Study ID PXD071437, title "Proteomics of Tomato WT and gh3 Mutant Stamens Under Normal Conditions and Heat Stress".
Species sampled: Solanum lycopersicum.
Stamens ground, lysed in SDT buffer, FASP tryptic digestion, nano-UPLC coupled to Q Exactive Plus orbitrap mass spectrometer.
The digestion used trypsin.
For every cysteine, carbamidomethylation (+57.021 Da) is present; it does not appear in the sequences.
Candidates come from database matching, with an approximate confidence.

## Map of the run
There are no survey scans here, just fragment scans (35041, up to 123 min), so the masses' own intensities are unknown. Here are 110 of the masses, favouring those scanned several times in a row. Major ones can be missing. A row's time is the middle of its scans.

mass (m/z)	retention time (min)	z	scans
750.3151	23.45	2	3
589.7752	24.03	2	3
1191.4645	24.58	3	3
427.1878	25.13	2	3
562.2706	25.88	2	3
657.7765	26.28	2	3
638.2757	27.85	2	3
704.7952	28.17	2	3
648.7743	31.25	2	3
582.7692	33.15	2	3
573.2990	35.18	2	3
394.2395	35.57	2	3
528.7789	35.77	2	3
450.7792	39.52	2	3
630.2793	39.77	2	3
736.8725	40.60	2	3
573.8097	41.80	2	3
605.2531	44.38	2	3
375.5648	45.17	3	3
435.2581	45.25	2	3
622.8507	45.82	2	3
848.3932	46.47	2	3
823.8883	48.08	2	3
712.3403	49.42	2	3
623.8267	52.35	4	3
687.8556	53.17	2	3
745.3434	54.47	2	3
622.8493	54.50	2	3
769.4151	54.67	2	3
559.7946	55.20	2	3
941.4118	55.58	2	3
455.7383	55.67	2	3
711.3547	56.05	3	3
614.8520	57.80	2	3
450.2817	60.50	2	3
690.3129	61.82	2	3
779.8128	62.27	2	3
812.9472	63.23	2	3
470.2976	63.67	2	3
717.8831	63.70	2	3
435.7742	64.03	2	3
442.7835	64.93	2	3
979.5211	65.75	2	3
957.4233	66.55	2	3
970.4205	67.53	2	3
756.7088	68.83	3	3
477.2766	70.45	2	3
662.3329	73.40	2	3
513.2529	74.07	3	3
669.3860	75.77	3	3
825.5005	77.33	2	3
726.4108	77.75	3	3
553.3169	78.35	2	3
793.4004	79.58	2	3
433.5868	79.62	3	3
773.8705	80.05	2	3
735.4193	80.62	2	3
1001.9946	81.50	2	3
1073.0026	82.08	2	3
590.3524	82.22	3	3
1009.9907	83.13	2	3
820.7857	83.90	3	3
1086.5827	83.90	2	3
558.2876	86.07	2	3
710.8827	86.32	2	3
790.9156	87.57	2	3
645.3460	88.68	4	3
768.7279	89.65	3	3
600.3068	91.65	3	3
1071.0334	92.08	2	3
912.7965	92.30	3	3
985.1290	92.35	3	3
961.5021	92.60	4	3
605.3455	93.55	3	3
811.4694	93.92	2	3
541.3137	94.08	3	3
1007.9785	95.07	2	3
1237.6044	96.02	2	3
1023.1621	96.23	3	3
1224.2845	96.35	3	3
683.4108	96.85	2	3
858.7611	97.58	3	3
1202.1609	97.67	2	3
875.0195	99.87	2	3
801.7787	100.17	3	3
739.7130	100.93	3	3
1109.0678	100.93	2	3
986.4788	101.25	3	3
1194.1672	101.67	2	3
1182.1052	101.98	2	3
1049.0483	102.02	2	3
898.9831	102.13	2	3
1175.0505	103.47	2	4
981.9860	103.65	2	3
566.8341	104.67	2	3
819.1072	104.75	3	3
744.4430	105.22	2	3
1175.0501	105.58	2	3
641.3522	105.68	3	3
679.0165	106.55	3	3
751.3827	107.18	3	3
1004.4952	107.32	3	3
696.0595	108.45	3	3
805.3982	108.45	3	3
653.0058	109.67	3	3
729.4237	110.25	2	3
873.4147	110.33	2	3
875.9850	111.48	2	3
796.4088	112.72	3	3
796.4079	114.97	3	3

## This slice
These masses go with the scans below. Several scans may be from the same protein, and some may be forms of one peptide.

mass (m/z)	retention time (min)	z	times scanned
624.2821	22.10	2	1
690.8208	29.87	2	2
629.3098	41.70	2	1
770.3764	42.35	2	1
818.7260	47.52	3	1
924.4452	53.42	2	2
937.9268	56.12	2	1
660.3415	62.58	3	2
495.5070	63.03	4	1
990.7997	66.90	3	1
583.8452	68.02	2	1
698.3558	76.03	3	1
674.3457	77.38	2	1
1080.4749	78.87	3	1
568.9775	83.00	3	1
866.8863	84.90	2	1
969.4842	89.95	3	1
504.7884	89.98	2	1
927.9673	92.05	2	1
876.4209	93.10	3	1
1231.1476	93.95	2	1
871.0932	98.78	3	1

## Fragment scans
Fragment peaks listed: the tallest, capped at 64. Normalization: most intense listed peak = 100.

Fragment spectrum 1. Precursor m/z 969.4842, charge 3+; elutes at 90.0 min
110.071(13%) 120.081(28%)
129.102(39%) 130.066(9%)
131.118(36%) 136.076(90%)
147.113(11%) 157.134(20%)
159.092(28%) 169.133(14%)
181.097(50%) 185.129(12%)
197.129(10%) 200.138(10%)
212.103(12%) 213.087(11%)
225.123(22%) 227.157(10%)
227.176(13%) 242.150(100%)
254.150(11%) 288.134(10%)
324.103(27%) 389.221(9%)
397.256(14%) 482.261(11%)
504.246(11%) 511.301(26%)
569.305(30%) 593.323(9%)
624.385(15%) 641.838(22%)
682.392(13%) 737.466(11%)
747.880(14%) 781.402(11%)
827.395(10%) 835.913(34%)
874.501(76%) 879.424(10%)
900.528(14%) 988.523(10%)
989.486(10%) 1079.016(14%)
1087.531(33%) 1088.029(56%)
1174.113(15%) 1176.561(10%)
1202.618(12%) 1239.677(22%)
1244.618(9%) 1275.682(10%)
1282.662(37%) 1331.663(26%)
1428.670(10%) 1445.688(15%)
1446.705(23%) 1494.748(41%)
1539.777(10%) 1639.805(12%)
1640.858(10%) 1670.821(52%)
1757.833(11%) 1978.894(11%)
Candidate: IQWTGFPVGYSPQNSNDDYIINHLK 0.90
Protein: Transmembrane 9 superfamily member (LOC101253394, A0A3Q7HDP2)
Fragment ions:
  147.113 y1
  397.256 y3
  511.301 y4
  624.385 y5
  737.466 y6
  900.528 y7
  1244.618 y10
  1331.663 y11
  1445.688 y12
  1670.821 y14
  835.913 y14 2+
  1757.833 y15
  879.424 y15 2+
  989.486 y17 2+
  1087.531 y19 2+
  242.150 b2
  129.102 y1-H2O
  1428.670 y12-NH3
  827.395 y14-NH3 2+
  1079.016 y19-NH3 2+
  225.123 b2-NH3
  169.133 int PV-CO
  197.129 int PV
  227.176 int II
  254.150 int PVG
  288.134 int WT
  504.246 int PVGYS
  110.071 imm(H)
  120.081 imm(F)
  136.076 imm(Y)
  159.092 imm(W)
  1088.029 y19 2+ M+1

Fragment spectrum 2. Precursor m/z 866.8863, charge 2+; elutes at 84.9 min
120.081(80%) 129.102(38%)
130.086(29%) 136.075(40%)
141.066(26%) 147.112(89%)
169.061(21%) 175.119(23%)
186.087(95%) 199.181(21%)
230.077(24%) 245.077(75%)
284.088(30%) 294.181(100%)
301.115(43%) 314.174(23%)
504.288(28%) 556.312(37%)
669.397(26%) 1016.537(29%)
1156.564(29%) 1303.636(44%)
Candidate: ANDEDGDFAELYVFK 0.99
Protein: Cellulose synthase (LOC101261539, A0A3Q7IID5)
Fragment ions:
  147.112 y1
  294.181 y2
  556.312 y4
  669.397 y5
  1016.537 y8
  186.087 b2
  301.115 b3
  129.102 y1-H2O
  130.086 y1-NH3
  169.061 b2-NH3
  284.088 b3-NH3
  230.077 int ND
  245.077 int DE
  314.174 int AEL
  120.081 imm(F)
  136.075 imm(Y)

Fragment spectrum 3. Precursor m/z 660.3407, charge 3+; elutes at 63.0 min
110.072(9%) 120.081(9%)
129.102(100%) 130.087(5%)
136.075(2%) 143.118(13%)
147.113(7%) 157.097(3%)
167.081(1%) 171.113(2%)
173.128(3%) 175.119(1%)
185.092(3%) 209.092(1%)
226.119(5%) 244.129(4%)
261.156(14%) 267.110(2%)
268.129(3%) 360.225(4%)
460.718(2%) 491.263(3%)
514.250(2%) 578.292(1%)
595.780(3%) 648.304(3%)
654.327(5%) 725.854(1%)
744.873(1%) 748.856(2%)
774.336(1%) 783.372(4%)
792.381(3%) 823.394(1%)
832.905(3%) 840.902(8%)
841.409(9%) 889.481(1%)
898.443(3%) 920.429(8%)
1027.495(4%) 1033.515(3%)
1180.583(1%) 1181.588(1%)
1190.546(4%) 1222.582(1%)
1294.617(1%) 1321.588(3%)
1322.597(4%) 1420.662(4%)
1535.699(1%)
Candidate: GIKPSTTNFLHEYMVNK 0.99
Protein: Mitochondrial glycoprotein family protein (LOC101257446, A0A3Q7FMB9)
Fragment ions:
  147.113 y1
  261.156 y2
  360.225 y3
  491.263 y4
  654.327 y5
  783.372 y6
  920.429 y7
  460.718 y7 2+
  1033.515 y8
  1180.583 y9
  1294.617 y10
  748.856 y12 2+
  792.381 y13 2+
  840.902 y14 2+
  171.113 b2
  744.873 b13 2+
  129.102 y1-H2O
  130.087 y1-NH3
  244.129 y2-NH3
  143.118 a2
  110.072 imm(H)
  120.081 imm(F)
  136.075 imm(Y)
  841.409 y14 2+ M+1
  1181.588 y9 M+1

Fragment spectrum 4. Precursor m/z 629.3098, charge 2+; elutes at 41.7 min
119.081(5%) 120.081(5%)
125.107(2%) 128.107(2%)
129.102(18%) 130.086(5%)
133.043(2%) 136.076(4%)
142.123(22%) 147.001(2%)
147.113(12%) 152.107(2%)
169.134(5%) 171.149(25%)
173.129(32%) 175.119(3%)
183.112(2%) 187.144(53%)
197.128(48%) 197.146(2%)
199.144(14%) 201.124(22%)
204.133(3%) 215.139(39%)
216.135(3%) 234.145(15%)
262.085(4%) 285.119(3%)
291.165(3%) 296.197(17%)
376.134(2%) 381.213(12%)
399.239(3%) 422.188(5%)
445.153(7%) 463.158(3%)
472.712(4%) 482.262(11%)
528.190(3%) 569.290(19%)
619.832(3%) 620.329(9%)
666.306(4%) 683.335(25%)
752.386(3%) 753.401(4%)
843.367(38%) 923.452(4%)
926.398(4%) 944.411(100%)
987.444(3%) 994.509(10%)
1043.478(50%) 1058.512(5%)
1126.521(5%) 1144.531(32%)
Candidate: ITVTCNSTFSK 0.99
Protein: 60S ribosomal protein L22 (A0A3Q7I5L2)
Fragment ions:
  147.113 y1
  234.145 y2
  381.213 y3
  482.262 y4
  569.290 y5
  683.335 y6
  843.367 y7
  422.188 y7 2+
  944.411 y8
  472.712 y8 2+
  1043.478 y9
  1144.531 y10
  215.139 b2
  129.102 y1-H2O
  130.086 y1-NH3
  216.135 y2-H2O
  666.306 y6-NH3
  926.398 y8-H2O
  1126.521 y10-H2O
  197.128 b2-H2O
  296.197 b3-H2O
  187.144 a2
  173.129 int TV-CO
  183.112 int TV-H2O
  201.124 int TV
  262.085 int TC
  463.158 int TCNS
  120.081 imm(F)
  133.043 imm(C(cam))

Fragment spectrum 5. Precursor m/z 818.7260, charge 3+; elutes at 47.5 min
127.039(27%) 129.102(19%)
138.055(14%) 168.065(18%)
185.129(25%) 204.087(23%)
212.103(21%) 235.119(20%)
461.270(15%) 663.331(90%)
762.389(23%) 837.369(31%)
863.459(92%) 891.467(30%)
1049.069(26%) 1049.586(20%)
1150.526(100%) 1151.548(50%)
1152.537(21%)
Candidate: ALEPHTEIGSDPNTETVSDSVQK 0.90
Protein: K Homology domain-containing protein (LOC101264287, A0A3Q7IWI2)
Fragment ions:
  461.270 y4
  663.331 y6
  762.389 y7
  863.459 y8
  185.129 b2
  891.467 b8
  1150.526 b11
  129.102 y1-H2O
  212.103 int PN
  235.119 int PH

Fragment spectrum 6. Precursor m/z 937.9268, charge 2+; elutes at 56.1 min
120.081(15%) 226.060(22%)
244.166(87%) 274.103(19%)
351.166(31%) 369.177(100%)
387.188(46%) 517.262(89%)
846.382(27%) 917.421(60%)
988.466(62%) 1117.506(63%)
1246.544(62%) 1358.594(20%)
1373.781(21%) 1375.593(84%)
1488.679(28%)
Candidate: LDGTIEEEAADVDGSEPK 0.99
Protein: K Homology domain-containing protein (LOC101264287, A0A3Q7IWI2)
Fragment ions:
  244.166 y2
  517.262 y5
  846.382 y8
  917.421 y9
  988.466 y10
  1117.506 y11
  1246.544 y12
  1375.593 y13
  1488.679 y14
  387.188 b4
  1358.594 b13
  369.177 b4-H2O
  274.103 int DGT

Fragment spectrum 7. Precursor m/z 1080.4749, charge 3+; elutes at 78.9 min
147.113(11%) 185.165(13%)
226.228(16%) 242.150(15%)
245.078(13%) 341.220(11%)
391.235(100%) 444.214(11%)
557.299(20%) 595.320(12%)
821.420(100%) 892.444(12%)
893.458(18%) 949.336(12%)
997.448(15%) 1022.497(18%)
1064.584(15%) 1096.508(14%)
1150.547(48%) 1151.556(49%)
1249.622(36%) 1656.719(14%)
Candidate: VIQSEIQCAEESDEQDEVEEAPEGFPFK 0.90
Protein: Mitochondrial glycoprotein family protein (LOC101257446, A0A3Q7FMB9)
Fragment ions:
  147.113 y1
  391.235 y3
  595.320 y5
  821.420 y7
  1150.547 y10
  1249.622 y11
  341.220 b3
  557.299 b5
  185.165 a2
  242.150 int IQ
  245.078 int DE
  1151.556 y10 M+1

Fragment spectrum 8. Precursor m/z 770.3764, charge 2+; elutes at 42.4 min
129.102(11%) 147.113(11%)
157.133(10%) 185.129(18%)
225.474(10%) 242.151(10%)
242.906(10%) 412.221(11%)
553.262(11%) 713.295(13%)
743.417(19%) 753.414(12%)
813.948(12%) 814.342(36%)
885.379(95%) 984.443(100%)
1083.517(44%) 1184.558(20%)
Candidate: LAGNTVVATCGGYEK 0.99
Protein: Enoyl reductase (ER) domain-containing protein (LOC101265286, A0A3Q7FCX9)
Fragment ions:
  147.113 y1
  553.262 y5
  713.295 y6
  814.342 y7
  885.379 y8
  984.443 y9
  1083.517 y10
  1184.558 y11
  185.129 b2
  242.151 b3
  129.102 y1-H2O
  157.133 a2

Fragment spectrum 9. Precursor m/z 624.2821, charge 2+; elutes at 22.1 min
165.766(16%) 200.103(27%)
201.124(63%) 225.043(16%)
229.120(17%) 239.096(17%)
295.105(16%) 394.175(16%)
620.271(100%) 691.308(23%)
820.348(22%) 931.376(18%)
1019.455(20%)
Candidate: EVAQEAPESCK 0.99
Protein: K Homology domain-containing protein (LOC101264287, A0A3Q7IWI2)
Fragment ions:
  394.175 y3
  620.271 y5
  691.308 y6
  820.348 y7
  1019.455 y9
  229.120 b2
  931.376 y8-NH3
  201.124 a2
  200.103 int AQ

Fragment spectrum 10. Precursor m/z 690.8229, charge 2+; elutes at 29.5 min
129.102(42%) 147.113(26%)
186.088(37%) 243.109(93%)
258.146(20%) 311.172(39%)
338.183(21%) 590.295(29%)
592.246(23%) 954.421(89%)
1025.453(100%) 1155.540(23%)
Candidate: ANGLASQNGYEEK 0.90
Protein: K Homology domain-containing protein (LOC101264287, A0A3Q7IWI2)
Fragment ions:
  147.113 y1
  954.421 y8
  1025.453 y9
  186.088 b2
  243.109 b3
  129.102 y1-H2O
  258.146 y2-H2O
  338.183 b4-H2O

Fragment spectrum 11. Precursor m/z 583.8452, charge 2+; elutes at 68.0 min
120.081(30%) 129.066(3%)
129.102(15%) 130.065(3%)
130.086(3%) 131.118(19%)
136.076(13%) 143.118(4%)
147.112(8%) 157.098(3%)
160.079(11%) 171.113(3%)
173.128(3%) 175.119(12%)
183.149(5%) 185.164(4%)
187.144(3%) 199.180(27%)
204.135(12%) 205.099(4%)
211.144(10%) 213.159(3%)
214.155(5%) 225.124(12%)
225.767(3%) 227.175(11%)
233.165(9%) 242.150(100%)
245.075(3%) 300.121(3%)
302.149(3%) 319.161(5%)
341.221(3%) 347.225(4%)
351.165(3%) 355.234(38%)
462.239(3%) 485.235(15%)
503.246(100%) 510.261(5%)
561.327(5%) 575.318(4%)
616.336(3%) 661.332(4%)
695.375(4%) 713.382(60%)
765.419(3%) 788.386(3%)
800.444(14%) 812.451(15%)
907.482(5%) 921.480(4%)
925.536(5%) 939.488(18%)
Candidate: IQLVPLPSDGK 0.99
Protein: K Homology domain-containing protein (LOC101264287, A0A3Q7IWI2)
Fragment ions:
  147.112 y1
  204.135 y2
  319.161 y3
  503.246 y5
  616.336 y6
  713.382 y7
  812.451 y8
  925.536 y9
  242.150 b2
  355.234 b3
  129.102 y1-H2O
  130.086 y1-NH3
  485.235 y5-H2O
  695.375 y7-H2O
  225.124 b2-NH3
  214.155 a2
  183.149 int PL-CO
  185.164 int LV-CO
  211.144 int PL
  213.159 int LV
  300.121 int PSD

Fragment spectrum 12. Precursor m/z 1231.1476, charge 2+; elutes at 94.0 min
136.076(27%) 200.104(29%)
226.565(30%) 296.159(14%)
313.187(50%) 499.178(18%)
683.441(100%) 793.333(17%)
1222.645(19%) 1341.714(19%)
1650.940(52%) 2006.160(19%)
Candidate: QALYGYDPVLTEADLEPNIIVK 0.60; or other 0.40
Protein: Cellulose synthase (LOC101261539, A0A3Q7IID5), if the peptide is right
Fragment ions:
  683.441 y6
  1341.714 y12
  1650.940 y15
  200.104 b2
  313.187 b3
  296.159 b3-NH3
  1222.645 p-NH3 2+
  136.076 imm(Y)

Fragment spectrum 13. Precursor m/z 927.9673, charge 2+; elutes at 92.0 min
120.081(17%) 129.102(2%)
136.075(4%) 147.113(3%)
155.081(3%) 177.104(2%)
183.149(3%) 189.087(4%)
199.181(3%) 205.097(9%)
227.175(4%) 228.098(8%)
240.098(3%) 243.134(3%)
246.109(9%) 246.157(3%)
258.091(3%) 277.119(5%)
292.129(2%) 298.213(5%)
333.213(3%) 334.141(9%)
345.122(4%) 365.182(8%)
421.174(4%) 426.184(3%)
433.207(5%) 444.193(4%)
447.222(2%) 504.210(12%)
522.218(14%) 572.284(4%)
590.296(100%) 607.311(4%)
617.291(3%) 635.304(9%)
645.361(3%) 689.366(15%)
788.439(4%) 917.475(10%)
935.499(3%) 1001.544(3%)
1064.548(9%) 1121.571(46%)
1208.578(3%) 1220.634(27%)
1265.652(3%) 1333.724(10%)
Candidate: TSGFEIVGFEVVPCSVK 0.99
Protein: Transmembrane 9 superfamily member (LOC101253394, A0A3Q7HDP2)
Fragment ions:
  147.113 y1
  333.213 y3
  590.296 y5
  689.366 y6
  788.439 y7
  917.475 y8
  1064.548 y9
  1121.571 y10
  1220.634 y11
  1333.724 y12
  189.087 b2
  246.109 b3
  522.218 b5
  635.304 b6
  1265.652 b12
  129.102 y1-H2O
  572.284 y5-H2O
  228.098 b3-H2O
  504.210 b5-H2O
  617.291 b6-H2O
  607.311 a6
  177.104 int GF-CO
  205.097 int GF
  243.134 int EI
  258.091 int PC
  277.119 int FE
  292.129 int SGF
  334.141 int GFE
  345.122 int PCS
  421.174 int SGFE
  433.207 int VGFE
  444.193 int VPCS
  447.222 int GFEI
  120.081 imm(F)

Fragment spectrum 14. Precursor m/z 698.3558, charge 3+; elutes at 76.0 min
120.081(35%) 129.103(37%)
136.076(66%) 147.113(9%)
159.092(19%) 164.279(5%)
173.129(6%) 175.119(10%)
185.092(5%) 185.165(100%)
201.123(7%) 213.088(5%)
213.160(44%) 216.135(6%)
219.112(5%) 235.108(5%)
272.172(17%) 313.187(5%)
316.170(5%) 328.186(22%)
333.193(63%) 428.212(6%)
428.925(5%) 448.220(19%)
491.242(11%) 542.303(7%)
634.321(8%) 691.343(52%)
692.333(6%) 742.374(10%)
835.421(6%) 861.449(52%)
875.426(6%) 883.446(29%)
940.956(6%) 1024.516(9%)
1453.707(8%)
Candidate: IVDPSKDLNSYGLGSVDWK 0.99
Protein: Cellulose synthase (LOC101261539, A0A3Q7IID5)
Fragment ions:
  147.113 y1
  333.193 y2
  448.220 y3
  634.321 y5
  691.343 y6
  861.449 y8
  1024.516 y9
  1453.707 y13
  883.446 y16 2+
  940.956 y17 2+
  213.160 b2
  328.186 b3
  129.103 y1-H2O
  316.170 y2-NH3
  185.165 a2
  185.092 int PS
  213.088 int DP
  216.135 int SK
  313.187 int PSK
  428.212 int DPSK
  136.076 imm(Y)
  159.092 imm(W)

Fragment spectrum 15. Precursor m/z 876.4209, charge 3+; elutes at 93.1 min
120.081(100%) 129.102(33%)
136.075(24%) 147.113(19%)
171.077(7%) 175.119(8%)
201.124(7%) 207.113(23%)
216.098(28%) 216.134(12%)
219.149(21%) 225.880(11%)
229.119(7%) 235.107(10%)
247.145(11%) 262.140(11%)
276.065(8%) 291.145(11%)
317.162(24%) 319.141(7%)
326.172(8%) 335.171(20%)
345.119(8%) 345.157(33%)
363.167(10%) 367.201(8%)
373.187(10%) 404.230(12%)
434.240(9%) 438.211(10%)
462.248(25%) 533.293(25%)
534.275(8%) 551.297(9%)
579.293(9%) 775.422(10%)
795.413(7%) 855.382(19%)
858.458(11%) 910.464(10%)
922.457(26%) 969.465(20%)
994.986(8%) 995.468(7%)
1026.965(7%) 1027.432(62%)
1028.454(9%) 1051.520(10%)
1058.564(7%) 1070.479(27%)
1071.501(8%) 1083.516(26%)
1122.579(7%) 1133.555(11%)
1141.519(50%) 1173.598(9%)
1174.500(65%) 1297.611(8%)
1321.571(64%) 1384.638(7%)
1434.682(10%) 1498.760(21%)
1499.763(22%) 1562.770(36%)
Candidate: GASFVIDCSKPVEDSIM[+15.9949]EIASLDK 0.99
Protein: 60S ribosomal protein L22 (A0A3Q7I5L2)
Fragment ions:
  147.113 y1
  262.140 y2
  533.293 y5
  775.422 y7
  922.457 y8
  1122.579 y10
  1562.770 y14
  969.465 y17 2+
  216.098 b3
  363.167 b4
  1083.516 b20 2+
  129.102 y1-H2O
  858.458 y8-CH4SO
  1173.598 y11-CH4SO
  1498.760 y14-CH4SO
  345.157 b4-H2O
  335.171 a4
  326.172 int PVE
  120.081 imm(F)
  1499.763 y14-CH4SO M+1

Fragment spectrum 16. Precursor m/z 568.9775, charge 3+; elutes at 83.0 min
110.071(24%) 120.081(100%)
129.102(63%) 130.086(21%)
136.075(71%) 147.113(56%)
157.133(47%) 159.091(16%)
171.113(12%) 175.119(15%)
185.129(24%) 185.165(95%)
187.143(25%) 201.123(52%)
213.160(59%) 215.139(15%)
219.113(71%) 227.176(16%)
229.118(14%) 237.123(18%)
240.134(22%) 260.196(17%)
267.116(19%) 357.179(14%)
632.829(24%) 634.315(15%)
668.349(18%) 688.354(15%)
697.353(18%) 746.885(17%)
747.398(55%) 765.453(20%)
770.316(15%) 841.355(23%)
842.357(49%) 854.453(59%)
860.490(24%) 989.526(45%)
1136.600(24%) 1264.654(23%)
Candidate: LVVEGAFELIRDESK 0.99
Protein: Enoyl reductase (ER) domain-containing protein (LOC101265286, A0A3Q7FCX9)
Fragment ions:
  147.113 y1
  634.315 y5
  747.398 y6
  860.490 y7
  989.526 y8
  1136.600 y9
  1264.654 y11
  632.829 y11 2+
  697.353 y12 2+
  746.885 y13 2+
  213.160 b2
  129.102 y1-H2O
  130.086 y1-NH3
  185.165 a2
  201.123 int VE-CO
  219.113 int AF
  227.176 int LI
  229.118 int VE
  357.179 int VEGA
  120.081 imm(F)

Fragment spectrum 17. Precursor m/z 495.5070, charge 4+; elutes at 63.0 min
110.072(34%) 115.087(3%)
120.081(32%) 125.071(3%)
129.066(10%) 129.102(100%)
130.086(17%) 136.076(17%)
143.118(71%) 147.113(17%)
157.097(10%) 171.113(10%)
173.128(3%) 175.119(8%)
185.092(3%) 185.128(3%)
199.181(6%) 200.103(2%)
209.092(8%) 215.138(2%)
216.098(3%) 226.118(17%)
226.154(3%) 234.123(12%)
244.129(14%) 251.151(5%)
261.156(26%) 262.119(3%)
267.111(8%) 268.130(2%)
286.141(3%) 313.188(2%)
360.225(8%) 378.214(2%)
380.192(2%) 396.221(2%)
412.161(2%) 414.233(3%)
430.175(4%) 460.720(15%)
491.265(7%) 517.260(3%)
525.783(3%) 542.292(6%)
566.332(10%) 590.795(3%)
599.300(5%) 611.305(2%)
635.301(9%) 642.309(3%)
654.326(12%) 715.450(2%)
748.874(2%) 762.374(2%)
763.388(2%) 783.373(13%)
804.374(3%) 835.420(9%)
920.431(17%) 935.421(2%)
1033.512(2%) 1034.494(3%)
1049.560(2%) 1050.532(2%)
Same neutral mass as scan 3, at another charge and at about the same time. Shared peaks include scan 3's y2, y3, y4, y5, y6, y7, y7 2+ and y8.
Candidate: GIKPSTTNFLHEYMVNK 0.99
Protein: Mitochondrial glycoprotein family protein (LOC101257446, A0A3Q7FMB9)
Fragment ions:
  147.113 y1
  261.156 y2
  360.225 y3
  491.265 y4
  654.326 y5
  783.373 y6
  920.431 y7
  460.720 y7 2+
  1033.512 y8
  517.260 y8 2+
  590.795 y9 2+
  171.113 b2
  129.102 y1-H2O
  130.086 y1-NH3
  244.129 y2-NH3
  566.332 b6-H2O
  143.118 a2
  157.097 int PS-CO
  185.092 int PS
  216.098 int TN
  226.154 int KP
  234.123 int NF-CO
  251.151 int LH
  262.119 int NF
  267.111 int HE
  268.130 int PST-H2O
  286.141 int PST
  313.188 int KPS
  380.192 int LHE
  412.161 int HEY-H2O
  414.233 int KPST
  430.175 int HEY
  110.072 imm(H)
  120.081 imm(F)
  136.076 imm(Y)

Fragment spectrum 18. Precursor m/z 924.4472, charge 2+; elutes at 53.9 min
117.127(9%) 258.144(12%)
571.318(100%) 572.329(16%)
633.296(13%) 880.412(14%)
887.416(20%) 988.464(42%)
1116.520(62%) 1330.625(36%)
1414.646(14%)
Candidate: IGSLM[+15.9949]DVQTSNDPEGLR 0.90
Protein: Mago nashi protein (K4BIP4)
Fragment ions:
  571.318 y5
  887.416 y8
  988.464 y9
  1116.520 y10
  1330.625 y12
  258.144 b3
  633.296 b6

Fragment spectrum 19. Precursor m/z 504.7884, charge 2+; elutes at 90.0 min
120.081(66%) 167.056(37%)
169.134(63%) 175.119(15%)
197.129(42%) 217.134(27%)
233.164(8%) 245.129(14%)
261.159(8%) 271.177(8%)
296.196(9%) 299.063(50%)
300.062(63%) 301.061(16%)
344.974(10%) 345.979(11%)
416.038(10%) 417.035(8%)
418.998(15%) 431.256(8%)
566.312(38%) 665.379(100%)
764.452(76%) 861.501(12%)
Candidate: FPVVMFIR 0.99
Protein: Enoyl reductase (ER) domain-containing protein (LOC101265286, A0A3Q7FCX9)
Fragment ions:
  175.119 y1
  566.312 y4
  665.379 y5
  764.452 y6
  861.501 y7
  431.256 y7 2+
  245.129 b2
  271.177 y2-NH3
  217.134 a2
  169.134 int PV-CO
  197.129 int PV
  233.164 int FI-CO
  261.159 int FI
  296.196 int PVV
  120.081 imm(F)

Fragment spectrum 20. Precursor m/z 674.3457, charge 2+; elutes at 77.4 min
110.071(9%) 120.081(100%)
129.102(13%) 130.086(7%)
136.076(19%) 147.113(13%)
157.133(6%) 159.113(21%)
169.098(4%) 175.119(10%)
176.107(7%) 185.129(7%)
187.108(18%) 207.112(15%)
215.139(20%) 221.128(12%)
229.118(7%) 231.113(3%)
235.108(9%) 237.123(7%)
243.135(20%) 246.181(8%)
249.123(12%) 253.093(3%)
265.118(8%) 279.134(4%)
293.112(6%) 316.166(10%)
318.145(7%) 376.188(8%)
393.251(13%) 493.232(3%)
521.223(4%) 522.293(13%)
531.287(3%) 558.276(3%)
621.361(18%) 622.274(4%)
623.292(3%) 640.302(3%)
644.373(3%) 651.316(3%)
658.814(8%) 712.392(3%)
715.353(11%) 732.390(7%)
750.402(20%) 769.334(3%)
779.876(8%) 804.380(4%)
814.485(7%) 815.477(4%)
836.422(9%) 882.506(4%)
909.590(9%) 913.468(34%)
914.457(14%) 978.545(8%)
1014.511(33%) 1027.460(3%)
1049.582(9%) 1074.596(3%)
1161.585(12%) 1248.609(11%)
Candidate: VSFTYEVEFVK 0.99
Protein: Transmembrane 9 superfamily member (LOC101253394, A0A3Q7HDP2)
Fragment ions:
  147.113 y1
  246.181 y2
  393.251 y3
  522.293 y4
  621.361 y5
  750.402 y6
  913.468 y7
  1014.511 y8
  1161.585 y9
  1248.609 y10
  187.108 b2
  129.102 y1-H2O
  130.086 y1-NH3
  732.390 y6-H2O
  169.098 b2-H2O
  316.166 b3-H2O
  159.113 a2
  207.112 int SF-CO
  221.128 int FT-CO
  229.118 int EV
  231.113 int FT-H2O
  235.108 int SF
  237.123 int TY-CO
  249.123 int FT
  265.118 int TY
  293.112 int YE
  376.188 int VEF
  493.232 int TYEV
  521.223 int YEVE
  120.081 imm(F)
  136.076 imm(Y)

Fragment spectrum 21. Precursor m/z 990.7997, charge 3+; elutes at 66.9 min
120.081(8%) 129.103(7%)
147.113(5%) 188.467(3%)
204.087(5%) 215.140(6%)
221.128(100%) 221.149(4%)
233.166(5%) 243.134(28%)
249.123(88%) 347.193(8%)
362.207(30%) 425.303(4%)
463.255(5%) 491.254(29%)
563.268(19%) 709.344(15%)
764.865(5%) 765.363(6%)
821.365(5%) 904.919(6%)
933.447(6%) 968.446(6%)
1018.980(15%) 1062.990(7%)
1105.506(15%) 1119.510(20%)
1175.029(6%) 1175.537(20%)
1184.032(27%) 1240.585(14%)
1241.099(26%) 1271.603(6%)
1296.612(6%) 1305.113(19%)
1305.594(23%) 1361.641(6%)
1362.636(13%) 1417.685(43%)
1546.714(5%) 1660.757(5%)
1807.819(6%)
Candidate: TFLEIENSTQFNEPSKGDIQESEAEK 0.99
Protein: K Homology domain-containing protein (LOC101264287, A0A3Q7IWI2)
Fragment ions:
  147.113 y1
  347.193 y3
  563.268 y5
  933.447 y8
  1105.506 y10
  1417.685 y13
  709.344 y13 2+
  1546.714 y14
  1660.757 y15
  1807.819 y16
  968.446 y17 2+
  1018.980 y18 2+
  1119.510 y20 2+
  1184.032 y21 2+
  1240.585 y22 2+
  1305.113 y23 2+
  1361.641 y24 2+
  249.123 b2
  362.207 b3
  491.254 b4
  129.103 y1-H2O
  764.865 y14-H2O 2+
  765.363 y14-NH3 2+
  1175.029 y21-H2O 2+
  1175.537 y21-NH3 2+
  221.128 a2
  463.255 a4
  215.140 int LE-CO
  243.134 int LE
  120.081 imm(F)

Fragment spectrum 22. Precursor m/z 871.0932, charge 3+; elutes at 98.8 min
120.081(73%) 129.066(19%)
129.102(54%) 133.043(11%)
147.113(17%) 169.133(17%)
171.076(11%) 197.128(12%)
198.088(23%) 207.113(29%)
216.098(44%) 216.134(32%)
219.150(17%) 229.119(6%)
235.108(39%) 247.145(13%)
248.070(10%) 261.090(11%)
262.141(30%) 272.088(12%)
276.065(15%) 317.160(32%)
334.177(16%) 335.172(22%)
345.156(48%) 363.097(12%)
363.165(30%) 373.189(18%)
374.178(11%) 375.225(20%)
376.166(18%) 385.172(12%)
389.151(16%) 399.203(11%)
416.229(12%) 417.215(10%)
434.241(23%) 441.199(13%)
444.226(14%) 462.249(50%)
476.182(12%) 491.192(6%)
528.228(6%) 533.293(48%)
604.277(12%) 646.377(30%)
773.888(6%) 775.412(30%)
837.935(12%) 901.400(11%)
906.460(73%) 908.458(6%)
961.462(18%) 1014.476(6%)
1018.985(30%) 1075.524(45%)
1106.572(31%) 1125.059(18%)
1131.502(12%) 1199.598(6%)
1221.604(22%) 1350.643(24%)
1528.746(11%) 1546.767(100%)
Compared with scan 15, the neutral mass is about 15.98 Da lighter. The peaks in common include scan 15's b3, b4, y1, y2, y5 and y7. Shifted by that mass, divided by the ion's charge: scan 15's b20 2+ to 1075.524, y8 to 906.460, y10 to 1106.572, y14 to 1546.767, y17 2+ to 961.462.
Candidate: GASFVIDCSKPVEDSIMEIASLDK 0.99
Protein: 60S ribosomal protein L22 (A0A3Q7I5L2)
Fragment ions:
  147.113 y1
  262.141 y2
  375.225 y3
  462.249 y4
  533.293 y5
  646.377 y6
  775.412 y7
  906.460 y8
  1106.572 y10
  1221.604 y11
  1350.643 y12
  1546.767 y14
  773.888 y14 2+
  837.935 y15 2+
  961.462 y17 2+
  1018.985 y18 2+
  1125.059 y20 2+
  129.066 b2
  216.098 b3
  363.165 b4
  1075.524 b20 2+
  129.102 y1-H2O
  1528.746 y14-H2O
  198.088 b3-H2O
  345.156 b4-H2O
  444.226 b5-H2O
  335.172 a4
  169.133 int PV-CO
  197.128 int PV
  207.113 int SF-CO
  216.134 int SK
  219.150 int FV-CO
  229.119 int ID
  235.108 int SF
  247.145 int FV
  248.070 int CS
  261.090 int ME
  276.065 int DC
  334.177 int SFV
  363.097 int DCS
  376.166 int CSK
  389.151 int IDC
  441.199 int PVED
  476.182 int IDCS
  491.192 int DCSK
  528.228 int PVEDS
  120.081 imm(F)
  133.043 imm(C(cam))

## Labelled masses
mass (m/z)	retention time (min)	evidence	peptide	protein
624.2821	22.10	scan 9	EVAQEAPESCK	K Homology domain-containing protein (A0A3Q7IWI2)
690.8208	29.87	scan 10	ANGLASQNGYEEK	K Homology domain-containing protein (A0A3Q7IWI2)
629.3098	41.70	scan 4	ITVTCNSTFSK	60S ribosomal protein L22 (A0A3Q7I5L2)
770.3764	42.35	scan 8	LAGNTVVATCGGYEK	Enoyl reductase (ER) domain-containing protein (A0A3Q7FCX9)
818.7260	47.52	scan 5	ALEPHTEIGSDPNTETVSDSVQK	K Homology domain-containing protein (A0A3Q7IWI2)
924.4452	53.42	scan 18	IGSLM[+15.9949]DVQTSNDPEGLR	Mago nashi protein (K4BIP4)
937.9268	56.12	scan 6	LDGTIEEEAADVDGSEPK	K Homology domain-containing protein (A0A3Q7IWI2)
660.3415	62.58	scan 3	GIKPSTTNFLHEYMVNK	Mitochondrial glycoprotein family protein (A0A3Q7FMB9)
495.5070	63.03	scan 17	GIKPSTTNFLHEYMVNK	Mitochondrial glycoprotein family protein (A0A3Q7FMB9)
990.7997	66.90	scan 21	TFLEIENSTQFNEPSKGDIQESEAEK	K Homology domain-containing protein (A0A3Q7IWI2)
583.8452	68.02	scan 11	IQLVPLPSDGK	K Homology domain-containing protein (A0A3Q7IWI2)
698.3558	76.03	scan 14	IVDPSKDLNSYGLGSVDWK	Cellulose synthase (A0A3Q7IID5)
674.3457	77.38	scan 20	VSFTYEVEFVK	Transmembrane 9 superfamily member (A0A3Q7HDP2)
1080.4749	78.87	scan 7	VIQSEIQCAEESDEQDEVEEAPEGFPFK	Mitochondrial glycoprotein family protein (A0A3Q7FMB9)
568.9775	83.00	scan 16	LVVEGAFELIRDESK	Enoyl reductase (ER) domain-containing protein (A0A3Q7FCX9)
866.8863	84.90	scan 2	ANDEDGDFAELYVFK	Cellulose synthase (A0A3Q7IID5)
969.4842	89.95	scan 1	IQWTGFPVGYSPQNSNDDYIINHLK	Transmembrane 9 superfamily member (A0A3Q7HDP2)
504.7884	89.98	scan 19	FPVVMFIR	Enoyl reductase (ER) domain-containing protein (A0A3Q7FCX9)
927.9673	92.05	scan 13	TSGFEIVGFEVVPCSVK	Transmembrane 9 superfamily member (A0A3Q7HDP2)
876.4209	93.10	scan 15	GASFVIDCSKPVEDSIM[+15.9949]EIASLDK	60S ribosomal protein L22 (A0A3Q7I5L2)
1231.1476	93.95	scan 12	QALYGYDPVLTEADLEPNIIVK (uncertain)	Cellulose synthase (A0A3Q7IID5), if the peptide is right
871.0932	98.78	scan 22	GASFVIDCSKPVEDSIMEIASLDK	60S ribosomal protein L22 (A0A3Q7I5L2)

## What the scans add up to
- Scans 1, 13 and 20: 3 peptides of Transmembrane 9 superfamily member (LOC101253394, A0A3Q7HDP2). These scans cover residues 151-175, 209-225 and 261-271 of its 659 residues.
- Scans 2 and 14: 2 peptides of Cellulose synthase (LOC101261539, A0A3Q7IID5). These scans cover residues 197-215 and 965-979 of its 1086 residues. Scan 12 may belong here too.
- Scans 3, 7 and 17: 2 peptides of Mitochondrial glycoprotein family protein (LOC101257446, A0A3Q7FMB9). These scans cover residues 75-102 and 224-240 of its 258 residues.
- Scans 4, 15 and 22: 2 peptides of 60S ribosomal protein L22 (A0A3Q7I5L2). These scans cover residues 16-39 and 67-77 of its 125 residues.
- Scans 5, 6, 9, 10, 11 and 21: 6 peptides of K Homology domain-containing protein (LOC101264287, A0A3Q7IWI2). These scans cover residues 30-70, 78-90, 104-114, 134-159 and 338-348 of its 765 residues.
- Scans 8, 16 and 19: 3 peptides of Enoyl reductase (ER) domain-containing protein (LOC101265286, A0A3Q7FCX9). These scans cover residues 63-70, 224-238 and 455-469 of its 634 residues.